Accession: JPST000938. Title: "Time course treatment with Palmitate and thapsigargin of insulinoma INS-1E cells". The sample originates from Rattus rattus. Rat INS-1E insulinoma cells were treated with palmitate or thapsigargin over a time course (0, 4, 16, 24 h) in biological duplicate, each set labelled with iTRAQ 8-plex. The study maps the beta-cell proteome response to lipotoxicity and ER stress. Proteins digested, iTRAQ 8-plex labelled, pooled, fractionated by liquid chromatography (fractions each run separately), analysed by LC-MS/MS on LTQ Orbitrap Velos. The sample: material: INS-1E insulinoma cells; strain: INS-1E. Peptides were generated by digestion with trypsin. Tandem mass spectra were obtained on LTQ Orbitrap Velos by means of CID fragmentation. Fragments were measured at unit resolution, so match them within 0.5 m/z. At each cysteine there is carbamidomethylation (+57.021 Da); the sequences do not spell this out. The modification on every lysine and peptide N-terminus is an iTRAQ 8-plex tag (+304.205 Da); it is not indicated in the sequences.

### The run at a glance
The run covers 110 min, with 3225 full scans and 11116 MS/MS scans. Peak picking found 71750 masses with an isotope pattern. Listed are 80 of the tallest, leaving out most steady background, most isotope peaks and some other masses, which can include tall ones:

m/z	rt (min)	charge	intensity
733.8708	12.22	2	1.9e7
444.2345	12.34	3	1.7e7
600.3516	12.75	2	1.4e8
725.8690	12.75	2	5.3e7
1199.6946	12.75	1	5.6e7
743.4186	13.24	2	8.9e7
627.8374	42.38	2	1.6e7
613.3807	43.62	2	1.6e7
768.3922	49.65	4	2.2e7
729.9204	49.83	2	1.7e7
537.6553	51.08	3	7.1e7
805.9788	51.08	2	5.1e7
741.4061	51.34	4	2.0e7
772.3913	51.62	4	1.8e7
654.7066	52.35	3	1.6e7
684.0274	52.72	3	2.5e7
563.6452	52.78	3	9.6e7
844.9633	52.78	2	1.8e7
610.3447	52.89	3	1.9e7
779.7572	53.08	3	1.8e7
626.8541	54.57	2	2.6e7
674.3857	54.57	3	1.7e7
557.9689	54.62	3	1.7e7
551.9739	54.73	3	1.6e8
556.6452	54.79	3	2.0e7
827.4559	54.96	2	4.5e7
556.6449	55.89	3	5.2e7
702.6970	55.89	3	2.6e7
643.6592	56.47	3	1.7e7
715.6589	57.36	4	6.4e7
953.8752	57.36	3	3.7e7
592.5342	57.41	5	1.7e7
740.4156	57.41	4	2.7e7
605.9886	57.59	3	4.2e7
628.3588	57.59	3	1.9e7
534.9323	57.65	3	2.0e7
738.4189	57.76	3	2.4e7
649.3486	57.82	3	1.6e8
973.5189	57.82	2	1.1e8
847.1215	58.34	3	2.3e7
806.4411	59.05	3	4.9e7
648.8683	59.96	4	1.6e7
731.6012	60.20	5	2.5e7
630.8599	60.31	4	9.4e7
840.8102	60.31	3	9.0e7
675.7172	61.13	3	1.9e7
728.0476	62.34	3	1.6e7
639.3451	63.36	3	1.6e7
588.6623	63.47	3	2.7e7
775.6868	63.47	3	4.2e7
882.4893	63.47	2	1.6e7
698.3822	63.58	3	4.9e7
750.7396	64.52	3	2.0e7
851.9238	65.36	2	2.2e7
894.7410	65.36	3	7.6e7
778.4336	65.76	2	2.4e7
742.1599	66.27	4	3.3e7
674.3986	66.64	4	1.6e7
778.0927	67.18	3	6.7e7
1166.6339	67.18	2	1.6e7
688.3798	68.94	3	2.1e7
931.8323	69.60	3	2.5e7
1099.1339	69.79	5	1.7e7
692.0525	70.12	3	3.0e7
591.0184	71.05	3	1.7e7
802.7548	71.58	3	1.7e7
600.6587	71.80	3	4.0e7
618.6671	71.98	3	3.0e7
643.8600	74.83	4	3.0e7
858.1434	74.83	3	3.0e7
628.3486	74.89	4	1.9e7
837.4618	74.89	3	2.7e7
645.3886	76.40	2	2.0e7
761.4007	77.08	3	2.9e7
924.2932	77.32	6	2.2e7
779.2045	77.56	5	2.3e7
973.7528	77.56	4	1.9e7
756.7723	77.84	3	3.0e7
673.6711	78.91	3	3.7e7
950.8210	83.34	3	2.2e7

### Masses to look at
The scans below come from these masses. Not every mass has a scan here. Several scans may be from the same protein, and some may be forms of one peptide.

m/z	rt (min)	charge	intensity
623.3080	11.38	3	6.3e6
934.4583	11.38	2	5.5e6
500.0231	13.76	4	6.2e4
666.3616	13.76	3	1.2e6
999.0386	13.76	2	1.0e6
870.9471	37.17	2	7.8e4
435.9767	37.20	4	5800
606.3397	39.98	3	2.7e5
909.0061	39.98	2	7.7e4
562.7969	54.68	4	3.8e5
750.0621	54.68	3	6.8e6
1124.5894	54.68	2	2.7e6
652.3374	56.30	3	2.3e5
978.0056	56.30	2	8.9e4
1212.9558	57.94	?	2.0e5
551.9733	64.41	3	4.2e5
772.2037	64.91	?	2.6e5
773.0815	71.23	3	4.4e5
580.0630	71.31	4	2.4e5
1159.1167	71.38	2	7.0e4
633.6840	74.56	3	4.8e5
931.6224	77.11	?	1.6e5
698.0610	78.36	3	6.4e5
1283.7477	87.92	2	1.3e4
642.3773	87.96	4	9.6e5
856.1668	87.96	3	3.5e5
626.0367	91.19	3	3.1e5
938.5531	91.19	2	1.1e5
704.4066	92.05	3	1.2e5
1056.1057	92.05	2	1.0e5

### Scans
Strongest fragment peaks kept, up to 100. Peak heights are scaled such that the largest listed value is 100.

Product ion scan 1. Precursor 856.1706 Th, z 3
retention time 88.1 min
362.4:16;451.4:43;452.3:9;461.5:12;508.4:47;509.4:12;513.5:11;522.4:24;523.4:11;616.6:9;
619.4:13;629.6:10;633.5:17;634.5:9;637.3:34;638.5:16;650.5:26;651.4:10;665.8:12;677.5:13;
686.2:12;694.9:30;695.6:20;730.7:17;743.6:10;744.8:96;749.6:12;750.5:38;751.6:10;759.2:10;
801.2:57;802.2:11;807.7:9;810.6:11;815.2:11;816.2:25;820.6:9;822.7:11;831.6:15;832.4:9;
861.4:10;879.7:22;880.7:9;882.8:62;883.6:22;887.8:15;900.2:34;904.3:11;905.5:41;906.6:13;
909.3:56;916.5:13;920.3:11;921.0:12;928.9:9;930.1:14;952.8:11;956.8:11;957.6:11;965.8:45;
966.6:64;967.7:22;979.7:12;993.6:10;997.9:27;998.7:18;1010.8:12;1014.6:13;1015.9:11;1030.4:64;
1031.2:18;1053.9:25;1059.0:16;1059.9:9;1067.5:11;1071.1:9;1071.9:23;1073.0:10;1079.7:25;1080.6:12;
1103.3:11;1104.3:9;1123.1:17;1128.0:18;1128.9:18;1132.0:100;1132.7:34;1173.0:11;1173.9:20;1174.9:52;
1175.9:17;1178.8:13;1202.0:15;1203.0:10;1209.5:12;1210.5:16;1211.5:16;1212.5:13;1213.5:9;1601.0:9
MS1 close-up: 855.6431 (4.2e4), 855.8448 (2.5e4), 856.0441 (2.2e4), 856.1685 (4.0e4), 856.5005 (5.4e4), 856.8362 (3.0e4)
Candidate: GVSELDRLTLVISELEGK (99%)
Protein: Tripartite motif-containing protein 26 (Trim26, P62603, Rattus norvegicus)
Peak labels:
744.8 → b11(2+)
966.6 → y6
1030.4 → b16(2+)
801.2 → b12(2+)
909.3 → b14(2+)
1174.9 → b8
508.4 → y2
965.8 → b15(2+)
451.4 → y1
905.5 → b6
750.5 → y4
900.2 → b14-18(2+)
637.3 → y3
694.9 → b10(2+)
1053.9 → y16(2+)
1079.7 → y7
879.7 → y5
967.7 → y6 isotope
1175.9 → b8 isotope
362.4 → b1
831.6 → y12(2+)
619.4 → y3-18
906.6 → b6 isotope
1178.8 → y8
1080.6 → y7 isotope
509.4 → y2 isotope
1103.3 → y17(2+)
751.6 → y4 isotope
629.6 → b9-18(2+)
1601.0 → b12
452.3 → y1 isotope
880.7 → y5 isotope

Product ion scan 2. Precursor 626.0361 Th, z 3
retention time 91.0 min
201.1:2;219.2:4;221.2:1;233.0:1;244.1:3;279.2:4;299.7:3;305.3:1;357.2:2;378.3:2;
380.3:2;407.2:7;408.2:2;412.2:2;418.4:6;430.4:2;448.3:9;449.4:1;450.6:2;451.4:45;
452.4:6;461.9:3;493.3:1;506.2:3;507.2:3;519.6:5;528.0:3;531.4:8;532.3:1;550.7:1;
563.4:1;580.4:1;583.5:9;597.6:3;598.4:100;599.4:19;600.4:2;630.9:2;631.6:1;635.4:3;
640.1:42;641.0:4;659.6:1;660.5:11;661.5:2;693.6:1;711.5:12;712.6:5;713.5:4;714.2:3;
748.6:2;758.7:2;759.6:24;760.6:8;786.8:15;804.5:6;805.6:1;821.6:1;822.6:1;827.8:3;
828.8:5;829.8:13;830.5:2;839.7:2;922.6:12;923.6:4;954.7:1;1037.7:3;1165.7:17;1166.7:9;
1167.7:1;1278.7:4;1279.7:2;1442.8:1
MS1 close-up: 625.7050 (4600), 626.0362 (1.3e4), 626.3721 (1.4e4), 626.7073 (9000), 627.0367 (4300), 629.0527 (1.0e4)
Candidate: LLEVYDQLFK (99%)
Protein: Nuclear pore complex protein Nup155 (Nup155, P37199, Rattus norvegicus)
Peak labels:
598.4 → y2
451.4 → y1
640.1 → b8(2+)
759.6 → b4
599.4 → y2 isotope
1165.7 → b7
711.5 → y3
922.6 → b5
660.5 → b3
1166.7 → b7 isotope
583.5 → b7(2+)
760.6 → b4 isotope
531.4 → b2
452.4 → y1 isotope
418.4 → b1
519.6 → b6(2+)
712.6 → y3 isotope
923.6 → b5 isotope
1278.7 → b8
461.9 → b5(2+)
1037.7 → b6
299.7 → y2(2+)
661.5 → b3 isotope
1279.7 → b8 isotope
954.7 → y5
532.3 → b2 isotope

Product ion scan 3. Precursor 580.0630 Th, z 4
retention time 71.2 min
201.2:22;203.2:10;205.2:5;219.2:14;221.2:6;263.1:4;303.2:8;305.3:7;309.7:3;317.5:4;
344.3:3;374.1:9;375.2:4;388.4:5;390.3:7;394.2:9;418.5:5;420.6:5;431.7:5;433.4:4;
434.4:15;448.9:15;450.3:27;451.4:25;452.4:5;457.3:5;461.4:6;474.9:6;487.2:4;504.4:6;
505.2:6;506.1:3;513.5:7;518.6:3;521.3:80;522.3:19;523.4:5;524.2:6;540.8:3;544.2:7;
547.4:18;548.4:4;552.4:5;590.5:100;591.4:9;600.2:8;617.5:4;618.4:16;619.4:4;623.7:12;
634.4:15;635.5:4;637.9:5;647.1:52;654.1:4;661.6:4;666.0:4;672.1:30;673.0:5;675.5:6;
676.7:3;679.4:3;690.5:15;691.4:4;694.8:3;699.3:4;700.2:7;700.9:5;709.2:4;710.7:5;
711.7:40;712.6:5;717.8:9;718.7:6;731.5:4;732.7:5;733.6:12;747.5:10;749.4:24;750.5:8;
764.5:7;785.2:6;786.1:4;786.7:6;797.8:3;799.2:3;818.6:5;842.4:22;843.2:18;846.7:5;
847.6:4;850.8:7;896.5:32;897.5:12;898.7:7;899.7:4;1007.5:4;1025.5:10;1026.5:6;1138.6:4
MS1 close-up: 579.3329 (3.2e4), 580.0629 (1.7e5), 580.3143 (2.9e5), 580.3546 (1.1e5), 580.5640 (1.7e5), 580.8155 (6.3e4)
Candidate: ELAEKLEM(+15.99)DLAM(+15.99)QR (99%)
Protein: E3 ubiquitin-protein ligase TRIM21 (Trim21, D4ACF2, Rattus norvegicus)
Peak labels:
590.5 → a3
521.3 → y4
647.1 → b6(2+)
711.7 → b7(2+)
896.5 → y7
450.3 → y3
749.4 → y6
842.4 → b9(2+)
522.3 → y4 isotope
547.4 → b2
618.4 → b3
434.4 → b1
448.9 → y7(2+)
634.4 → y5
897.5 → y7 isotope
747.5 → b4
1025.5 → y8
303.2 → y2
750.5 → y6 isotope
1026.5 → y8 isotope
635.5 → y5 isotope
619.4 → b3 isotope
548.4 → b2 isotope
1138.6 → y9

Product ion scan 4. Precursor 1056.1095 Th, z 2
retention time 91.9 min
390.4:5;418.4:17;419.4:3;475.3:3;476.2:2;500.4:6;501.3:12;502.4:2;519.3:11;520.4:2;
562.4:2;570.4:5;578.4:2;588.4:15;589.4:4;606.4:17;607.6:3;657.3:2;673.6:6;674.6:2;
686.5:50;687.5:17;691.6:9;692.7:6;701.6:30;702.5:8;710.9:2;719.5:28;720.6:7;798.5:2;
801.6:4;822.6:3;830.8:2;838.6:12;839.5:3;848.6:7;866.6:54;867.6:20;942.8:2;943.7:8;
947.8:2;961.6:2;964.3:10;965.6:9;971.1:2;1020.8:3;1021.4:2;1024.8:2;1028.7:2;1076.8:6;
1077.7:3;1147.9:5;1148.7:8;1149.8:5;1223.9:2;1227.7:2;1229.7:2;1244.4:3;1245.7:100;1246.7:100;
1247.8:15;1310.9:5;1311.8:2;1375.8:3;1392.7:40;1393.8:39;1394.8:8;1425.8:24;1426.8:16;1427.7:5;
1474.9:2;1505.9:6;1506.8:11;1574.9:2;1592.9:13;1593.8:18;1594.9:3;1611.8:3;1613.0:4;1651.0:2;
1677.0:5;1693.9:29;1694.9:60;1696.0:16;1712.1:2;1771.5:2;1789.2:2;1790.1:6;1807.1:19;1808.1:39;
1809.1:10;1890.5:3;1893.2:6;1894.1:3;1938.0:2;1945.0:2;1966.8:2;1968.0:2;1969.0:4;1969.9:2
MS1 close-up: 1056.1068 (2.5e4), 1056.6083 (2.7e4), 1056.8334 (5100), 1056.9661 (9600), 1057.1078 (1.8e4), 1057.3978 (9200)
Candidate: LTSLFPIAYDGEVLLR (99%)
Protein: RCR-type E3 ubiquitin transferase (Mycbp2, A0A8I6A2N3, Rattus norvegicus)
Peak labels:
1245.7 → y11
866.6 → b5
686.5 → y6
1392.7 → y12
1393.8 → y12 isotope
701.6 → b4-18
1693.9 → y15
719.5 → b4
1425.8 → b10
867.6 → b5 isotope
1593.8 → b12-18
606.4 → b3
418.4 → b1
687.5 → y6 isotope
1426.8 → b10 isotope
588.4 → b3-18
1592.9 → y14
838.6 → a5
501.3 → b2-18
519.3 → b2
691.6 → a4
1148.7 → y10
720.6 → b4 isotope
848.6 → b5-18
1076.8 → b7
500.4 → y4
1505.9 → y13
1149.8 → y10 isotope
390.4 → a1
1310.9 → b9
1677.0 → y15-17
1613.0 → b12 isotope
419.4 → b1 isotope
1077.7 → b7 isotope
1611.8 → b12
1375.8 → y12-17
607.6 → b3 isotope
1311.8 → b9 isotope
502.4 → b2-18 isotope
578.4 → a3
1227.7 → y11-18
1574.9 → y14-18
520.4 → b2 isotope

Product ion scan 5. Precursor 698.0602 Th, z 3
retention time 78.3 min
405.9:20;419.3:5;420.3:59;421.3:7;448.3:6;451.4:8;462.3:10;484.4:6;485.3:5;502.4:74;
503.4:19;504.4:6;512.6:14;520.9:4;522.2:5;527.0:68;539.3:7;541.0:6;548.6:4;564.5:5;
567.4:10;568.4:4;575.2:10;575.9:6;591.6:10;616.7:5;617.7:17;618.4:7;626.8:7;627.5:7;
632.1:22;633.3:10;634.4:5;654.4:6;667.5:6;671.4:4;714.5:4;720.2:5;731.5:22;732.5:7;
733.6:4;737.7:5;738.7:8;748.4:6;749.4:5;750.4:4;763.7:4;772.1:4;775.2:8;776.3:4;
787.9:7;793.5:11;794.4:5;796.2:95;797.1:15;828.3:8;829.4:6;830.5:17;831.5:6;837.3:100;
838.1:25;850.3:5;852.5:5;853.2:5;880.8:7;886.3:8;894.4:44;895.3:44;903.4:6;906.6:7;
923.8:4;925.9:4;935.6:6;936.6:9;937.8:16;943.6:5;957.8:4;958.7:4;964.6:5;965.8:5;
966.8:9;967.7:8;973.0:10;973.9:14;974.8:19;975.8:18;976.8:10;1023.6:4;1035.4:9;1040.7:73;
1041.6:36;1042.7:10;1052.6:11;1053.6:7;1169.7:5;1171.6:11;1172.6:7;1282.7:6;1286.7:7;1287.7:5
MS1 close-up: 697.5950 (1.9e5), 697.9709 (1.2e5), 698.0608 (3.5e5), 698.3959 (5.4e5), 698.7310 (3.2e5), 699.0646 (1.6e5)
Candidate: DFSRLEPLVNDLTLR (99%)
Protein: Isoform 2 of Inhibitor of nuclear factor kappa-B kinase-interacting protein (Ikbip, Q5EAJ6-2, Rattus norvegicus)
Peak labels:
837.3 → y14(2+)
796.2 → b11(2+)
502.4 → y4
1040.7 → y9
527.0 → b6(2+)
420.3 → b1
1041.6 → y9 isotope
731.5 → y6
632.1 → b8(2+)
405.9 → b4(2+)
503.4 → y4 isotope
830.5 → y7
1052.6 → b6
793.5 → b4-17
567.4 → b2
462.3 → b5(2+)
732.5 → y6 isotope
906.6 → b5-17
1053.6 → b6 isotope
421.3 → b1 isotope
831.5 → y7 isotope
654.4 → b3
484.4 → y4-18
1282.7 → y11
794.4 → b4-17 isotope
852.5 → b12(2+)
943.6 → y8
1169.7 → y10
520.9 → y9(2+)
568.4 → b2 isotope

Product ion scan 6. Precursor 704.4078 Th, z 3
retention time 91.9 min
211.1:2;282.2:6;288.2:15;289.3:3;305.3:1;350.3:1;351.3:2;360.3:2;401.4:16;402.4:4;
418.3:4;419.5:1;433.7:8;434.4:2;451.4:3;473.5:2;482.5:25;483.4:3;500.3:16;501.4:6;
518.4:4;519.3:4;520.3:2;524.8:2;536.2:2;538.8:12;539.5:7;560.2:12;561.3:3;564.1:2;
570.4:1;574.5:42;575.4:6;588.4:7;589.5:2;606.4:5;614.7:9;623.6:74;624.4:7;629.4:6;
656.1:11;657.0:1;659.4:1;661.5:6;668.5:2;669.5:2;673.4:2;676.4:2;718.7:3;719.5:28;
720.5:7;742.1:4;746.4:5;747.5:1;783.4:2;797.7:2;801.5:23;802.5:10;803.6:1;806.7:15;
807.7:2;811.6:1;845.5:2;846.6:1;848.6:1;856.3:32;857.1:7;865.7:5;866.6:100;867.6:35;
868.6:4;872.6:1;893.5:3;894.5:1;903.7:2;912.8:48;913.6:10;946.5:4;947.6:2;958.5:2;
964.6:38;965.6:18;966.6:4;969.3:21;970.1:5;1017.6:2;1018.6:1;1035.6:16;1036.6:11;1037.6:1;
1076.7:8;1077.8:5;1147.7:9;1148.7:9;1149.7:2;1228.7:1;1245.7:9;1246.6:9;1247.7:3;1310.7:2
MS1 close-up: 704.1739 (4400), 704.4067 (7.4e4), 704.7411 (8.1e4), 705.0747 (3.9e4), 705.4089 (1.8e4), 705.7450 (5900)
Same neutral mass as scan 4, in a different charge state and at about the same time. Recurring here: scan 4's b2, b3, b4, b5, b7, b9, y4 and y11.
Candidate: LTSLFPIAYDGEVLLR (99%)
Protein: RCR-type E3 ubiquitin transferase (Mycbp2, A0A8I6A2N3, Rattus norvegicus)
Peak labels:
866.6 → b5
623.6 → y11(2+)
912.8 → b14(2+)
574.5 → b8(2+)
964.6 → y8
867.6 → b5 isotope
856.3 → b13(2+)
719.5 → b4
482.5 → y4-18 or b6(2+)
801.5 → y7
969.3 → b15(2+)
965.6 → y8 isotope
1035.6 → y9
500.3 → y4
401.4 → y3
288.2 → y2
806.7 → b12(2+)
656.1 → b9(2+)
1036.6 → y9 isotope
802.5 → y7 isotope
1245.7 → y11
1147.7 → b8
1076.7 → b7
720.5 → b4 isotope
588.4 → b3-18
629.4 → y5
606.4 → b3
1077.8 → b7 isotope
418.3 → b1
519.3 → b2
518.4 → y9(2+)
402.4 → y3 isotope
742.1 → b11(2+)
1310.7 → b9
783.4 → y7-18
589.5 → b3-18 isotope
520.3 → b2 isotope

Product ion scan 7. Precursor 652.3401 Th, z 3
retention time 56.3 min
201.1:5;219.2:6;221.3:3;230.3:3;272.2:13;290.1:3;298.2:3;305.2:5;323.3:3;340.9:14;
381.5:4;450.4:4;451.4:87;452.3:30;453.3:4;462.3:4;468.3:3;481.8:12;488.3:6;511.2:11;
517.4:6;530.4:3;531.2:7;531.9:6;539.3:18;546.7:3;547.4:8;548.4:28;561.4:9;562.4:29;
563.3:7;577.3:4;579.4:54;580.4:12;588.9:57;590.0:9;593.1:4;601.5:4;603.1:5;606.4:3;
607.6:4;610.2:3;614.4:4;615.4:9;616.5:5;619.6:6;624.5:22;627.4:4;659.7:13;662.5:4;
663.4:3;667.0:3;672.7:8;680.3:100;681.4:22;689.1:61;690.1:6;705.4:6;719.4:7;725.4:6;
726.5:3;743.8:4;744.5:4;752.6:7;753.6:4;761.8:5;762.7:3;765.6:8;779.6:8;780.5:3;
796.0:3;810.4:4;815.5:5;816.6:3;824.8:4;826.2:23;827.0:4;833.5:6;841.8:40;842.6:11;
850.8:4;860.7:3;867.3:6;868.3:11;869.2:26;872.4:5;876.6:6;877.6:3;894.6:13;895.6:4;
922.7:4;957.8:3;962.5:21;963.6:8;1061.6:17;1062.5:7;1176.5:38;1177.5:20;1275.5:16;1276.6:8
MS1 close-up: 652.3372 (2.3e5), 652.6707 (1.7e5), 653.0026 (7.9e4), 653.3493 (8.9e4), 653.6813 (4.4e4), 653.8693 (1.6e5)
Candidate: M(+15.99)YW(+31.99)EVDVTQK (85%)
Protein: E3 ubiquitin-protein ligase TRIM21 (Trim21, D4ACF2, Rattus norvegicus)
Peak labels:
451.4 → y1
689.1 → b8(2+)
588.9 → b6(2+)
579.4 → y2
1176.5 → b6
962.5 → b4
1177.5 → b6 isotope
1061.6 → b5
1275.5 → b7
340.9 → y3(2+)
894.6 → y5
580.4 → y2 isotope
481.8 → b4(2+)
615.4 → b2
561.4 → y2-18 or y7(2+)
779.6 → y4
1276.6 → b7 isotope
963.6 → b4 isotope
1062.5 → b5 isotope
833.5 → b3
616.5 → b2 isotope
895.6 → y5 isotope
780.5 → y4 isotope

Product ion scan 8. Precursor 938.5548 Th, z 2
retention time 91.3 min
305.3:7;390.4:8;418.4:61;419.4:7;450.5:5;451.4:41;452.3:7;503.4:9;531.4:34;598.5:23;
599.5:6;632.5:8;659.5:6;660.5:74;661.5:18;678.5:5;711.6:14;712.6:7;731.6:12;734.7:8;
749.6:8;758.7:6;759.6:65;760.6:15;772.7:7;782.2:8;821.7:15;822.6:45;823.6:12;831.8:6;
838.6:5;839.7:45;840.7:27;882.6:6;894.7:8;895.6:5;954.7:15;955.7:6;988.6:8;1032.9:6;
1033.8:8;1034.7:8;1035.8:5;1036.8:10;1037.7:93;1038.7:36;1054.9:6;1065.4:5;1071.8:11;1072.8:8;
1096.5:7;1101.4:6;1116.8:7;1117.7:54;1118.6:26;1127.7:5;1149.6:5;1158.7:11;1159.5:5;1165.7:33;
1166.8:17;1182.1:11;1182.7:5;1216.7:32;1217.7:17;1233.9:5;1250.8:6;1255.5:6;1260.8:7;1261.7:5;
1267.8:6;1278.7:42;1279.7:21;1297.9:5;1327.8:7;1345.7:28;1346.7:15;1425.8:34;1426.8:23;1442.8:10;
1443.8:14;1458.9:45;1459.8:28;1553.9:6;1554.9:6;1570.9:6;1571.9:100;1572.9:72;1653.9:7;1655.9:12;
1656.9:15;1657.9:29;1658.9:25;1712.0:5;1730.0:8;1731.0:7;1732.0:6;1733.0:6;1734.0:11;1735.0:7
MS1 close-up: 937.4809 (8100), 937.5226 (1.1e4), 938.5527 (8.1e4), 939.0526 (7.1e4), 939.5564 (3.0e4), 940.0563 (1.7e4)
The same neutral mass as scan 2, in a different charge state and at about the same time. Recurring here: scan 2's b4, b6, b7, b8, y1, y2, y3 and y5.
Candidate: LLEVYDQLFK (99%)
Protein: Nuclear pore complex protein Nup155 (Nup155, P37199, Rattus norvegicus)
Peak labels:
1037.7 → b6
660.5 → b3
759.6 → b4
418.4 → b1
1117.7 → y6
839.7 → y4
1458.9 → y9
1278.7 → b8
451.4 → y1
1038.7 → b6 isotope
1425.8 → b9
531.4 → b2
1165.7 → b7
1216.7 → y7
1459.8 → y9 isotope
1345.7 → y8
840.7 → y4 isotope
1118.6 → y6 isotope
598.5 → y2
1426.8 → b9 isotope
1279.7 → b8 isotope
661.5 → b3 isotope
1166.8 → b7 isotope
1217.7 → y7 isotope
1346.7 → y8 isotope
954.7 → y5
760.6 → b4 isotope
711.6 → y3
731.6 → a4
503.4 → a2
390.4 → a1
632.5 → a3
894.7 → a5
1260.8 → b8-18
1327.8 → y8-18
452.3 → y1 isotope
712.6 → y3 isotope
419.4 → b1 isotope
955.7 → y5 isotope
1250.8 → a8
599.5 → y2 isotope

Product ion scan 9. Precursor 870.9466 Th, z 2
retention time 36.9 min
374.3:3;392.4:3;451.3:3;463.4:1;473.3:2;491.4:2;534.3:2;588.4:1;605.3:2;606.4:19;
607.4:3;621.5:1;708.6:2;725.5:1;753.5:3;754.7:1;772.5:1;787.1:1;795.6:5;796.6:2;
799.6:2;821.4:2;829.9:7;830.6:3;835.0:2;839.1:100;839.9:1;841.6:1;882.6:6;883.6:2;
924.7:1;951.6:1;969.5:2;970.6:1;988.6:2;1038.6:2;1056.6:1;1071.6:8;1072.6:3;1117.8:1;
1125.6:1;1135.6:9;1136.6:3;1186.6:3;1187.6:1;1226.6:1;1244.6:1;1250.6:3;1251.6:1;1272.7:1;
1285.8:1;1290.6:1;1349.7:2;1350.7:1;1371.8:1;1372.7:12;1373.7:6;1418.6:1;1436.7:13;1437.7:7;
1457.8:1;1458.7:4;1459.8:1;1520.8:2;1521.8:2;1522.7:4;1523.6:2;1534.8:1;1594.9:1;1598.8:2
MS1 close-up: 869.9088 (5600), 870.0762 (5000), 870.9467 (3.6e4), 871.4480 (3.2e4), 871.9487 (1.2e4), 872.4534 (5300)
Candidate: SVDFESSSM(+15.99)K (99%)
Protein: RB binding protein 6, ubiquitin ligase (Rbbp6, A0ABK0LEQ4, Rattus norvegicus)
Peak labels:
606.4 → b3
1135.6 → y7
882.6 → b5
1136.6 → y7 isotope
753.5 → b4
607.4 → b3 isotope
1250.6 → y8
392.4 → b1
451.3 → y1
473.3 → b2-18
969.5 → b6
1038.6 → b7-18
1349.7 → y9
883.6 → b5 isotope
970.6 → b6 isotope
1251.6 → y8 isotope
754.7 → b4 isotope
1290.6 → b9
1350.7 → y9 isotope

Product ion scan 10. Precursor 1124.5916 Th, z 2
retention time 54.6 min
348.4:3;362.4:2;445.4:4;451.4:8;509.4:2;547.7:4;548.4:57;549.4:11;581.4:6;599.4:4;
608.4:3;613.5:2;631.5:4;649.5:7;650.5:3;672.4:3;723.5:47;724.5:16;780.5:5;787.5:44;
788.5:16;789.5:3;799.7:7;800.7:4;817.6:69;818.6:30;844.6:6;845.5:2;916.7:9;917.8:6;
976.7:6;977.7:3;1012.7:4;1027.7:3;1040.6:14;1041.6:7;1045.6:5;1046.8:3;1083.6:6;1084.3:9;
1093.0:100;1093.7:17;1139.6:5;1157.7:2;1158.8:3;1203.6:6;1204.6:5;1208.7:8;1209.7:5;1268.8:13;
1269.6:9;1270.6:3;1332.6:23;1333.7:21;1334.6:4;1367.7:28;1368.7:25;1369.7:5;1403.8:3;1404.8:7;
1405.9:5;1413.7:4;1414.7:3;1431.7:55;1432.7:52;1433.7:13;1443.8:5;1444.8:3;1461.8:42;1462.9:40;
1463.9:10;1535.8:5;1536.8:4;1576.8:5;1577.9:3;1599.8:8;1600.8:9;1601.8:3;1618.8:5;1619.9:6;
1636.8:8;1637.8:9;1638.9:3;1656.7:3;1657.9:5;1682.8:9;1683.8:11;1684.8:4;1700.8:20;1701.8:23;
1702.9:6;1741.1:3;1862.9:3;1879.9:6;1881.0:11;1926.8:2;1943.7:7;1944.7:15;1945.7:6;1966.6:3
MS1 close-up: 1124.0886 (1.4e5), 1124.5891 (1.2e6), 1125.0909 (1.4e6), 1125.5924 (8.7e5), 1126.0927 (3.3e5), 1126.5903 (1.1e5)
Candidate: GM(+15.99)YDGPVYEVPATPK (99%)
Protein: Dihydropyrimidinase-related protein 1 (Crmp1, Q62950, Rattus norvegicus)
Peak labels:
817.6 → y5
548.4 → y2
1431.7 → b10
1432.7 → b10 isotope
787.5 → b4
1461.8 → y11
1462.9 → y11 isotope
818.6 → y5 isotope
1701.8 → b13 isotope
1332.6 → b9
1333.7 → b9 isotope
1700.8 → b13
788.5 → b4 isotope
1040.6 → b7
1683.8 → b13-17
549.4 → y2 isotope
1682.8 → b13-18
916.7 → y6
1600.8 → b12 isotope
1208.7 → y8
451.4 → y1
1599.8 → b12
1041.6 → b7 isotope
649.5 → y3
1404.8 → y10
1203.6 → b8
917.8 → y6 isotope
844.6 → b5
1204.6 → b8 isotope
1045.6 → y7
1576.8 → y12
1443.8 → y11-18
1405.9 → y10 isotope
1209.7 → y8 isotope
1684.8 → b13-17 isotope
631.5 → y3-18
1413.7 → b10-18
1414.7 → b10-18 isotope
1577.9 → y12 isotope
672.4 → b3
650.5 → y3 isotope
1403.8 → a10
509.4 → b2
362.4 → b1
845.5 → b5 isotope

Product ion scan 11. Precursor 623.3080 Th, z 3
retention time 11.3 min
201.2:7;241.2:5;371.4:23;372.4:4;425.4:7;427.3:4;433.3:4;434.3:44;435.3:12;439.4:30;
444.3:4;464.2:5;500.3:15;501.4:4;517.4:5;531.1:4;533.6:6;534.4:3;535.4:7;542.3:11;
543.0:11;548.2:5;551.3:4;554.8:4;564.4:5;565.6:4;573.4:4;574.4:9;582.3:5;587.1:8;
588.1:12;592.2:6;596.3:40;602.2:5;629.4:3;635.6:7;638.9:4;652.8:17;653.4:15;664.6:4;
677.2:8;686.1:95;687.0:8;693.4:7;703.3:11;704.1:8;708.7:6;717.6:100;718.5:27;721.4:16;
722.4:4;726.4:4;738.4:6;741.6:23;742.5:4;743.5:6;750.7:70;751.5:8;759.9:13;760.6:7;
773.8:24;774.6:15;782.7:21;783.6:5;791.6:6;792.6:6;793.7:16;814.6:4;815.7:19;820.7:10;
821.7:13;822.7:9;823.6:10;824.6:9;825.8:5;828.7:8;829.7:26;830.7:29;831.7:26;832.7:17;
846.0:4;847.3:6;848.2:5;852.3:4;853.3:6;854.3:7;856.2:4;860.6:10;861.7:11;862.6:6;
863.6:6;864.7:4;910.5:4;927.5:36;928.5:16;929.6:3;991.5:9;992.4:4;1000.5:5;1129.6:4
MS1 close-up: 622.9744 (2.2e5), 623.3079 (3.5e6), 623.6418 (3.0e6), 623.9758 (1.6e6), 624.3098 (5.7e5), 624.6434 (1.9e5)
Candidate: ETGERPSNEEIM(+15.99)R (99%)
Protein: Mitochondrial proton/calcium exchanger protein (Letm1, Q5XIN6, Rattus norvegicus)
Peak labels:
717.6 → b10(2+) or y12(2+)
434.3 → b1
773.8 → b11(2+)
652.8 → b9(2+)
721.4 → b4
703.3 → b4-18
574.4 → y9(2+)
991.5 → y8
535.4 → b2
592.2 → b3
638.9 → y10(2+)
722.4 → b4 isotope
992.4 → y8 isotope

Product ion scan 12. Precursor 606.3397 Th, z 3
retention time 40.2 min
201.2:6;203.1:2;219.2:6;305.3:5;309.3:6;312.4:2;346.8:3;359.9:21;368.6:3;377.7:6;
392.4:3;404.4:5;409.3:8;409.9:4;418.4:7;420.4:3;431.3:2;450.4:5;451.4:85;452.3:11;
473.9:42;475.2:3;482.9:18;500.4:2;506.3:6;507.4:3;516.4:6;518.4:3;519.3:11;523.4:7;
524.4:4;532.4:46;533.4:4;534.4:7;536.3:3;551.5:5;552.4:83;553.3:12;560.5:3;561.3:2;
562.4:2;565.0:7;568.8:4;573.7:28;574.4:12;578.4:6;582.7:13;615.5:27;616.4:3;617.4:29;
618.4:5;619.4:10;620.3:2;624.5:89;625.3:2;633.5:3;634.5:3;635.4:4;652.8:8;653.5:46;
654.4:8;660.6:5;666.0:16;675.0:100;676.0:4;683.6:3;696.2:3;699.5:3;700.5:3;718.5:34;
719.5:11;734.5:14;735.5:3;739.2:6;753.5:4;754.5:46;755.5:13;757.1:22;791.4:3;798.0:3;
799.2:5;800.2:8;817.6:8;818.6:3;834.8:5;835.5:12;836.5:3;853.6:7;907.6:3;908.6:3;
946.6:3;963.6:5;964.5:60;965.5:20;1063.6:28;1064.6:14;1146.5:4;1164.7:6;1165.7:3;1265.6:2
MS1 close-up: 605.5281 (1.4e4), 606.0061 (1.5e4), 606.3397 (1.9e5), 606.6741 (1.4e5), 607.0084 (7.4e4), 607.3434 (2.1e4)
Candidate: SNLDTEVTTTK (99%)
Protein: Dual E2 ubiquitin-conjugating enzyme/E3 ubiquitin-protein ligase BIRC6 (Birc6, A0A0G2JZ53, Rattus norvegicus)
Peak labels:
675.0 → b10-18(2+)
624.5 → b9-18(2+)
451.4 → y1
552.4 → y2
964.5 → b6
754.5 → y4
532.4 → b7(2+)
653.5 → y3
473.9 → b6-18(2+)
1063.6 → b7
965.5 → b6 isotope
482.9 → b6(2+) or y6-18(2+)
734.5 → b4
1064.6 → b7 isotope
582.7 → b8(2+)
755.5 → y4 isotope
835.5 → b5 or y5-18
553.3 → y2 isotope
452.3 → y1 isotope
619.4 → b3
817.6 → b5-18
654.4 → y3 isotope
534.4 → y2-18
853.6 → y5
1164.7 → b8
506.3 → b2
635.4 → y3-18
735.5 → b4 isotope
1165.7 → b8 isotope
946.6 → b6-18
392.4 → b1
818.6 → b5-18 isotope
1265.6 → b9
620.3 → b3 isotope

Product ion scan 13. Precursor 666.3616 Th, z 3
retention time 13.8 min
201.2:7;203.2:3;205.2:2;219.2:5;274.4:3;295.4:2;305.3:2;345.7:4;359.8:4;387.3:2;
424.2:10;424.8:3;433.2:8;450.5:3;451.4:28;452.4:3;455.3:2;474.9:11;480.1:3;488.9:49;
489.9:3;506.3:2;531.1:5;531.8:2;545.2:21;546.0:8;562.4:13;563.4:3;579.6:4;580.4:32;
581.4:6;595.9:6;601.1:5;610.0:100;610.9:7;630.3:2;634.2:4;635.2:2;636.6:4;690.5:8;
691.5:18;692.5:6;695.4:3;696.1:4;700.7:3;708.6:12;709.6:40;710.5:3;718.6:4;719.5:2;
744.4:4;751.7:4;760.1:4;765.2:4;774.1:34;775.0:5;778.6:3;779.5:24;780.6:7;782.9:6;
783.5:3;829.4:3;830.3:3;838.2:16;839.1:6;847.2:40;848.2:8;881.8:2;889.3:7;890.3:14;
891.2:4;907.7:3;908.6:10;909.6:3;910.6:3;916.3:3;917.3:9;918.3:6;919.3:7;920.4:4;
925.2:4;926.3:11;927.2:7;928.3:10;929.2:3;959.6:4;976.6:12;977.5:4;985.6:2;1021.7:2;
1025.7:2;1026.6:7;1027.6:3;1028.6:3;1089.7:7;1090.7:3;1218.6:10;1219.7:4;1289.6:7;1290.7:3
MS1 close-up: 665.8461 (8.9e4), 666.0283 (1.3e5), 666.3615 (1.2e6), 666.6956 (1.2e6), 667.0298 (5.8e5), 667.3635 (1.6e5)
Candidate: QREEEIEAQEK (99%)
Protein: DnaJ homolog subfamily C member 8 (Dnajc8, Q642C0, Rattus norvegicus)
Peak labels:
610.0 → b7(2+)
488.9 → b5(2+)
709.6 → b9(2+)
774.1 → b10(2+)
580.4 → y2
451.4 → y1
779.5 → y4
545.2 → b6(2+)
691.5 → y3-17
562.4 → y2-18
976.6 → b5
708.6 → y3
908.6 → y5
1218.6 → b7
424.2 → b4(2+)
433.2 → b1
1089.7 → b6
1289.6 → b8
780.6 → y4 isotope
692.5 → y3-17 isotope
581.4 → y2 isotope
977.5 → b5 isotope
718.6 → b3
1219.7 → b7 isotope
452.4 → y1 isotope
1090.7 → b6 isotope
909.6 → y5 isotope
1290.7 → b8 isotope
1021.7 → y6

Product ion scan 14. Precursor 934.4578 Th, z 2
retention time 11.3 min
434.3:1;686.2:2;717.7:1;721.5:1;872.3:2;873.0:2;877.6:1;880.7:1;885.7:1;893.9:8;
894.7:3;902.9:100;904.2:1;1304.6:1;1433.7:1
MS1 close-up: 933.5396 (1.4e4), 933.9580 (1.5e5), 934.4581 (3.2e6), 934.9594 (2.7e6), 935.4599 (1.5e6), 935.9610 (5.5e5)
Candidate: ETGERPSNEEIM(+15.99)R (90%)
Protein: Mitochondrial proton/calcium exchanger protein (Letm1, Q5XIN6, Rattus norvegicus)
Peak labels:
721.5 → b4
1433.7 → b10
1304.6 → b9
434.3 → b1

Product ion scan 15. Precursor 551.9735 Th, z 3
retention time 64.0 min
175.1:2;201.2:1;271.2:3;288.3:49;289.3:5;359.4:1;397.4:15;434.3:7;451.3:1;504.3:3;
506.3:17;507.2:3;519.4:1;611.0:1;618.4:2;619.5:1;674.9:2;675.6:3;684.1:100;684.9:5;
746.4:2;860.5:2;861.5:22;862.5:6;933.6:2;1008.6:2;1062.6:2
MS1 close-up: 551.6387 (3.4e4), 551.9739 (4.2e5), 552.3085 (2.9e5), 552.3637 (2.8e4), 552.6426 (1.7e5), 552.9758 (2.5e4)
Candidate: EVISRFNTPMR (85%); EALQYFYFLR (10%)
The fragments do not clearly separate these candidates.
Protein: Alpha-mannosidase (Man2b1, F7FG85, Rattus norvegicus)
Peak labels, taking the likeliest candidate:
288.3 → y2-18
861.5 → a5
434.3 → b1
504.3 → y4
175.1 → y1
674.9 → b9(2+)
1008.6 → y8

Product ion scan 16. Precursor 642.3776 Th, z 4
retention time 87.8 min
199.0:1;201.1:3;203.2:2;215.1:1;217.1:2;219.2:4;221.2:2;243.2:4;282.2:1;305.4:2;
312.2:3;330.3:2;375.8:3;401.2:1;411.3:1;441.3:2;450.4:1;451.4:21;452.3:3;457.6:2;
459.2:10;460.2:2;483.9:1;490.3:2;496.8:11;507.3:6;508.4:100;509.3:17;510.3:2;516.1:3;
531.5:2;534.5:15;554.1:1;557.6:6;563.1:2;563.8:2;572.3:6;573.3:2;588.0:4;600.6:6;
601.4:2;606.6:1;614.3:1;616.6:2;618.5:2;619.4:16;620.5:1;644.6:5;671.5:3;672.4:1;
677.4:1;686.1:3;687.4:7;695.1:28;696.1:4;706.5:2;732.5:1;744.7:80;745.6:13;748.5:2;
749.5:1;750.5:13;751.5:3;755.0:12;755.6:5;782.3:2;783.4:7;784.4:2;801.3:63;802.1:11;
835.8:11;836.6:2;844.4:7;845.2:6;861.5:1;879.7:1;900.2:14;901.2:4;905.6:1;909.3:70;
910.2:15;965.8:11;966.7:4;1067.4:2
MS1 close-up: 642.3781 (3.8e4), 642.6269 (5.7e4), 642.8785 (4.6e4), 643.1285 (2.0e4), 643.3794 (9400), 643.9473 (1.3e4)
The same neutral mass as scan 1, in a different charge state and at about the same time. The peaks in common include scan 1's b10(2+), b11(2+), b12(2+), b14(2+), b15(2+), y1, y2 and y4.
Candidate: GVSELDRLTLVISELEGK (99%)
Protein: Tripartite motif-containing protein 26 (Trim26, P62603, Rattus norvegicus)
Peak labels:
508.4 → y2
744.7 → b11(2+)
909.3 → b14(2+)
801.3 → b12(2+)
695.1 → b10(2+)
451.4 → y1
509.3 → y2 isotope
619.4 → y3-18
900.2 → b14-18(2+)
750.5 → y4
835.8 → b13-18(2+)
965.8 → b15(2+)
588.0 → b8(2+)
751.5 → y4 isotope
375.8 → y4(2+)
452.3 → y1 isotope
620.5 → y3-18 isotope

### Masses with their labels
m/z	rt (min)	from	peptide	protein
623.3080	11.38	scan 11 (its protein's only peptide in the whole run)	ETGERPSNEEIM(+15.99)R	Letm1 (rests on one peptide)
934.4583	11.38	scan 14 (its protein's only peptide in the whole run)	ETGERPSNEEIM(+15.99)R	Letm1 (rests on one peptide)
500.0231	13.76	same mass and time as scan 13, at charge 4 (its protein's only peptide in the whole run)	QREEEIEAQEK	Dnajc8 (rests on one peptide)
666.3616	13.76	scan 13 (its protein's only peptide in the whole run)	QREEEIEAQEK	Dnajc8 (rests on one peptide)
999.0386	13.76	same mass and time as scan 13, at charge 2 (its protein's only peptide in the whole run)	QREEEIEAQEK	Dnajc8 (rests on one peptide)
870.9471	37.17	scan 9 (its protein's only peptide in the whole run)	SVDFESSSM(+15.99)K	Rbbp6 (rests on one peptide)
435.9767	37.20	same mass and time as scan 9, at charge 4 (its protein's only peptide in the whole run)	SVDFESSSM(+15.99)K	Rbbp6 (rests on one peptide)
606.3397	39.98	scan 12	SNLDTEVTTTK	Birc6
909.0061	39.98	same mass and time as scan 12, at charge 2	SNLDTEVTTTK	Birc6
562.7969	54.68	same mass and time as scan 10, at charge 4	GM(+15.99)YDGPVYEVPATPK	Crmp1
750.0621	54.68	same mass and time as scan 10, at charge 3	GM(+15.99)YDGPVYEVPATPK	Crmp1
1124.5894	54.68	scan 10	GM(+15.99)YDGPVYEVPATPK	Crmp1
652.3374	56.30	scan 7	M(+15.99)YW(+31.99)EVDVTQK	Trim21
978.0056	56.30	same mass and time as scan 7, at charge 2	M(+15.99)YW(+31.99)EVDVTQK	Trim21
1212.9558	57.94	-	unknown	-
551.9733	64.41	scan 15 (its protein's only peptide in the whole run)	EVISRFNTPMR	Man2b1 (rests on one peptide)
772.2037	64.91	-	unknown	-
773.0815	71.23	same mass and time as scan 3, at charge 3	ELAEKLEM(+15.99)DLAM(+15.99)QR	Trim21
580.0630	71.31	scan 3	ELAEKLEM(+15.99)DLAM(+15.99)QR	Trim21
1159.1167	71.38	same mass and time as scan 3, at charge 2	ELAEKLEM(+15.99)DLAM(+15.99)QR	Trim21
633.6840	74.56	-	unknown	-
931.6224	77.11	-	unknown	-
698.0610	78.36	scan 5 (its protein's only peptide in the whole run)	DFSRLEPLVNDLTLR	Ikbip (rests on one peptide)
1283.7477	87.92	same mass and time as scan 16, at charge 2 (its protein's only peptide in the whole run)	GVSELDRLTLVISELEGK	Trim26 (rests on one peptide)
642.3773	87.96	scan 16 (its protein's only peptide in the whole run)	GVSELDRLTLVISELEGK	Trim26 (rests on one peptide)
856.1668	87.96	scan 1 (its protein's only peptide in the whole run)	GVSELDRLTLVISELEGK	Trim26 (rests on one peptide)
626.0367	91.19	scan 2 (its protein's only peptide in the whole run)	LLEVYDQLFK	Nup155 (rests on one peptide)
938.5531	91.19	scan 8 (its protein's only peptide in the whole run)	LLEVYDQLFK	Nup155 (rests on one peptide)
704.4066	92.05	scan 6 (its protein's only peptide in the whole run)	LTSLFPIAYDGEVLLR	Mycbp2 (rests on one peptide)
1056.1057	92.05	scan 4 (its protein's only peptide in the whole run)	LTSLFPIAYDGEVLLR	Mycbp2 (rests on one peptide)

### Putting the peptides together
- Scans 3 and 7: 2 peptides of E3 ubiquitin-protein ligase TRIM21 (Trim21, D4ACF2, Rattus norvegicus). These scans cover residues 155-168 and 355-364 of its 480 residues.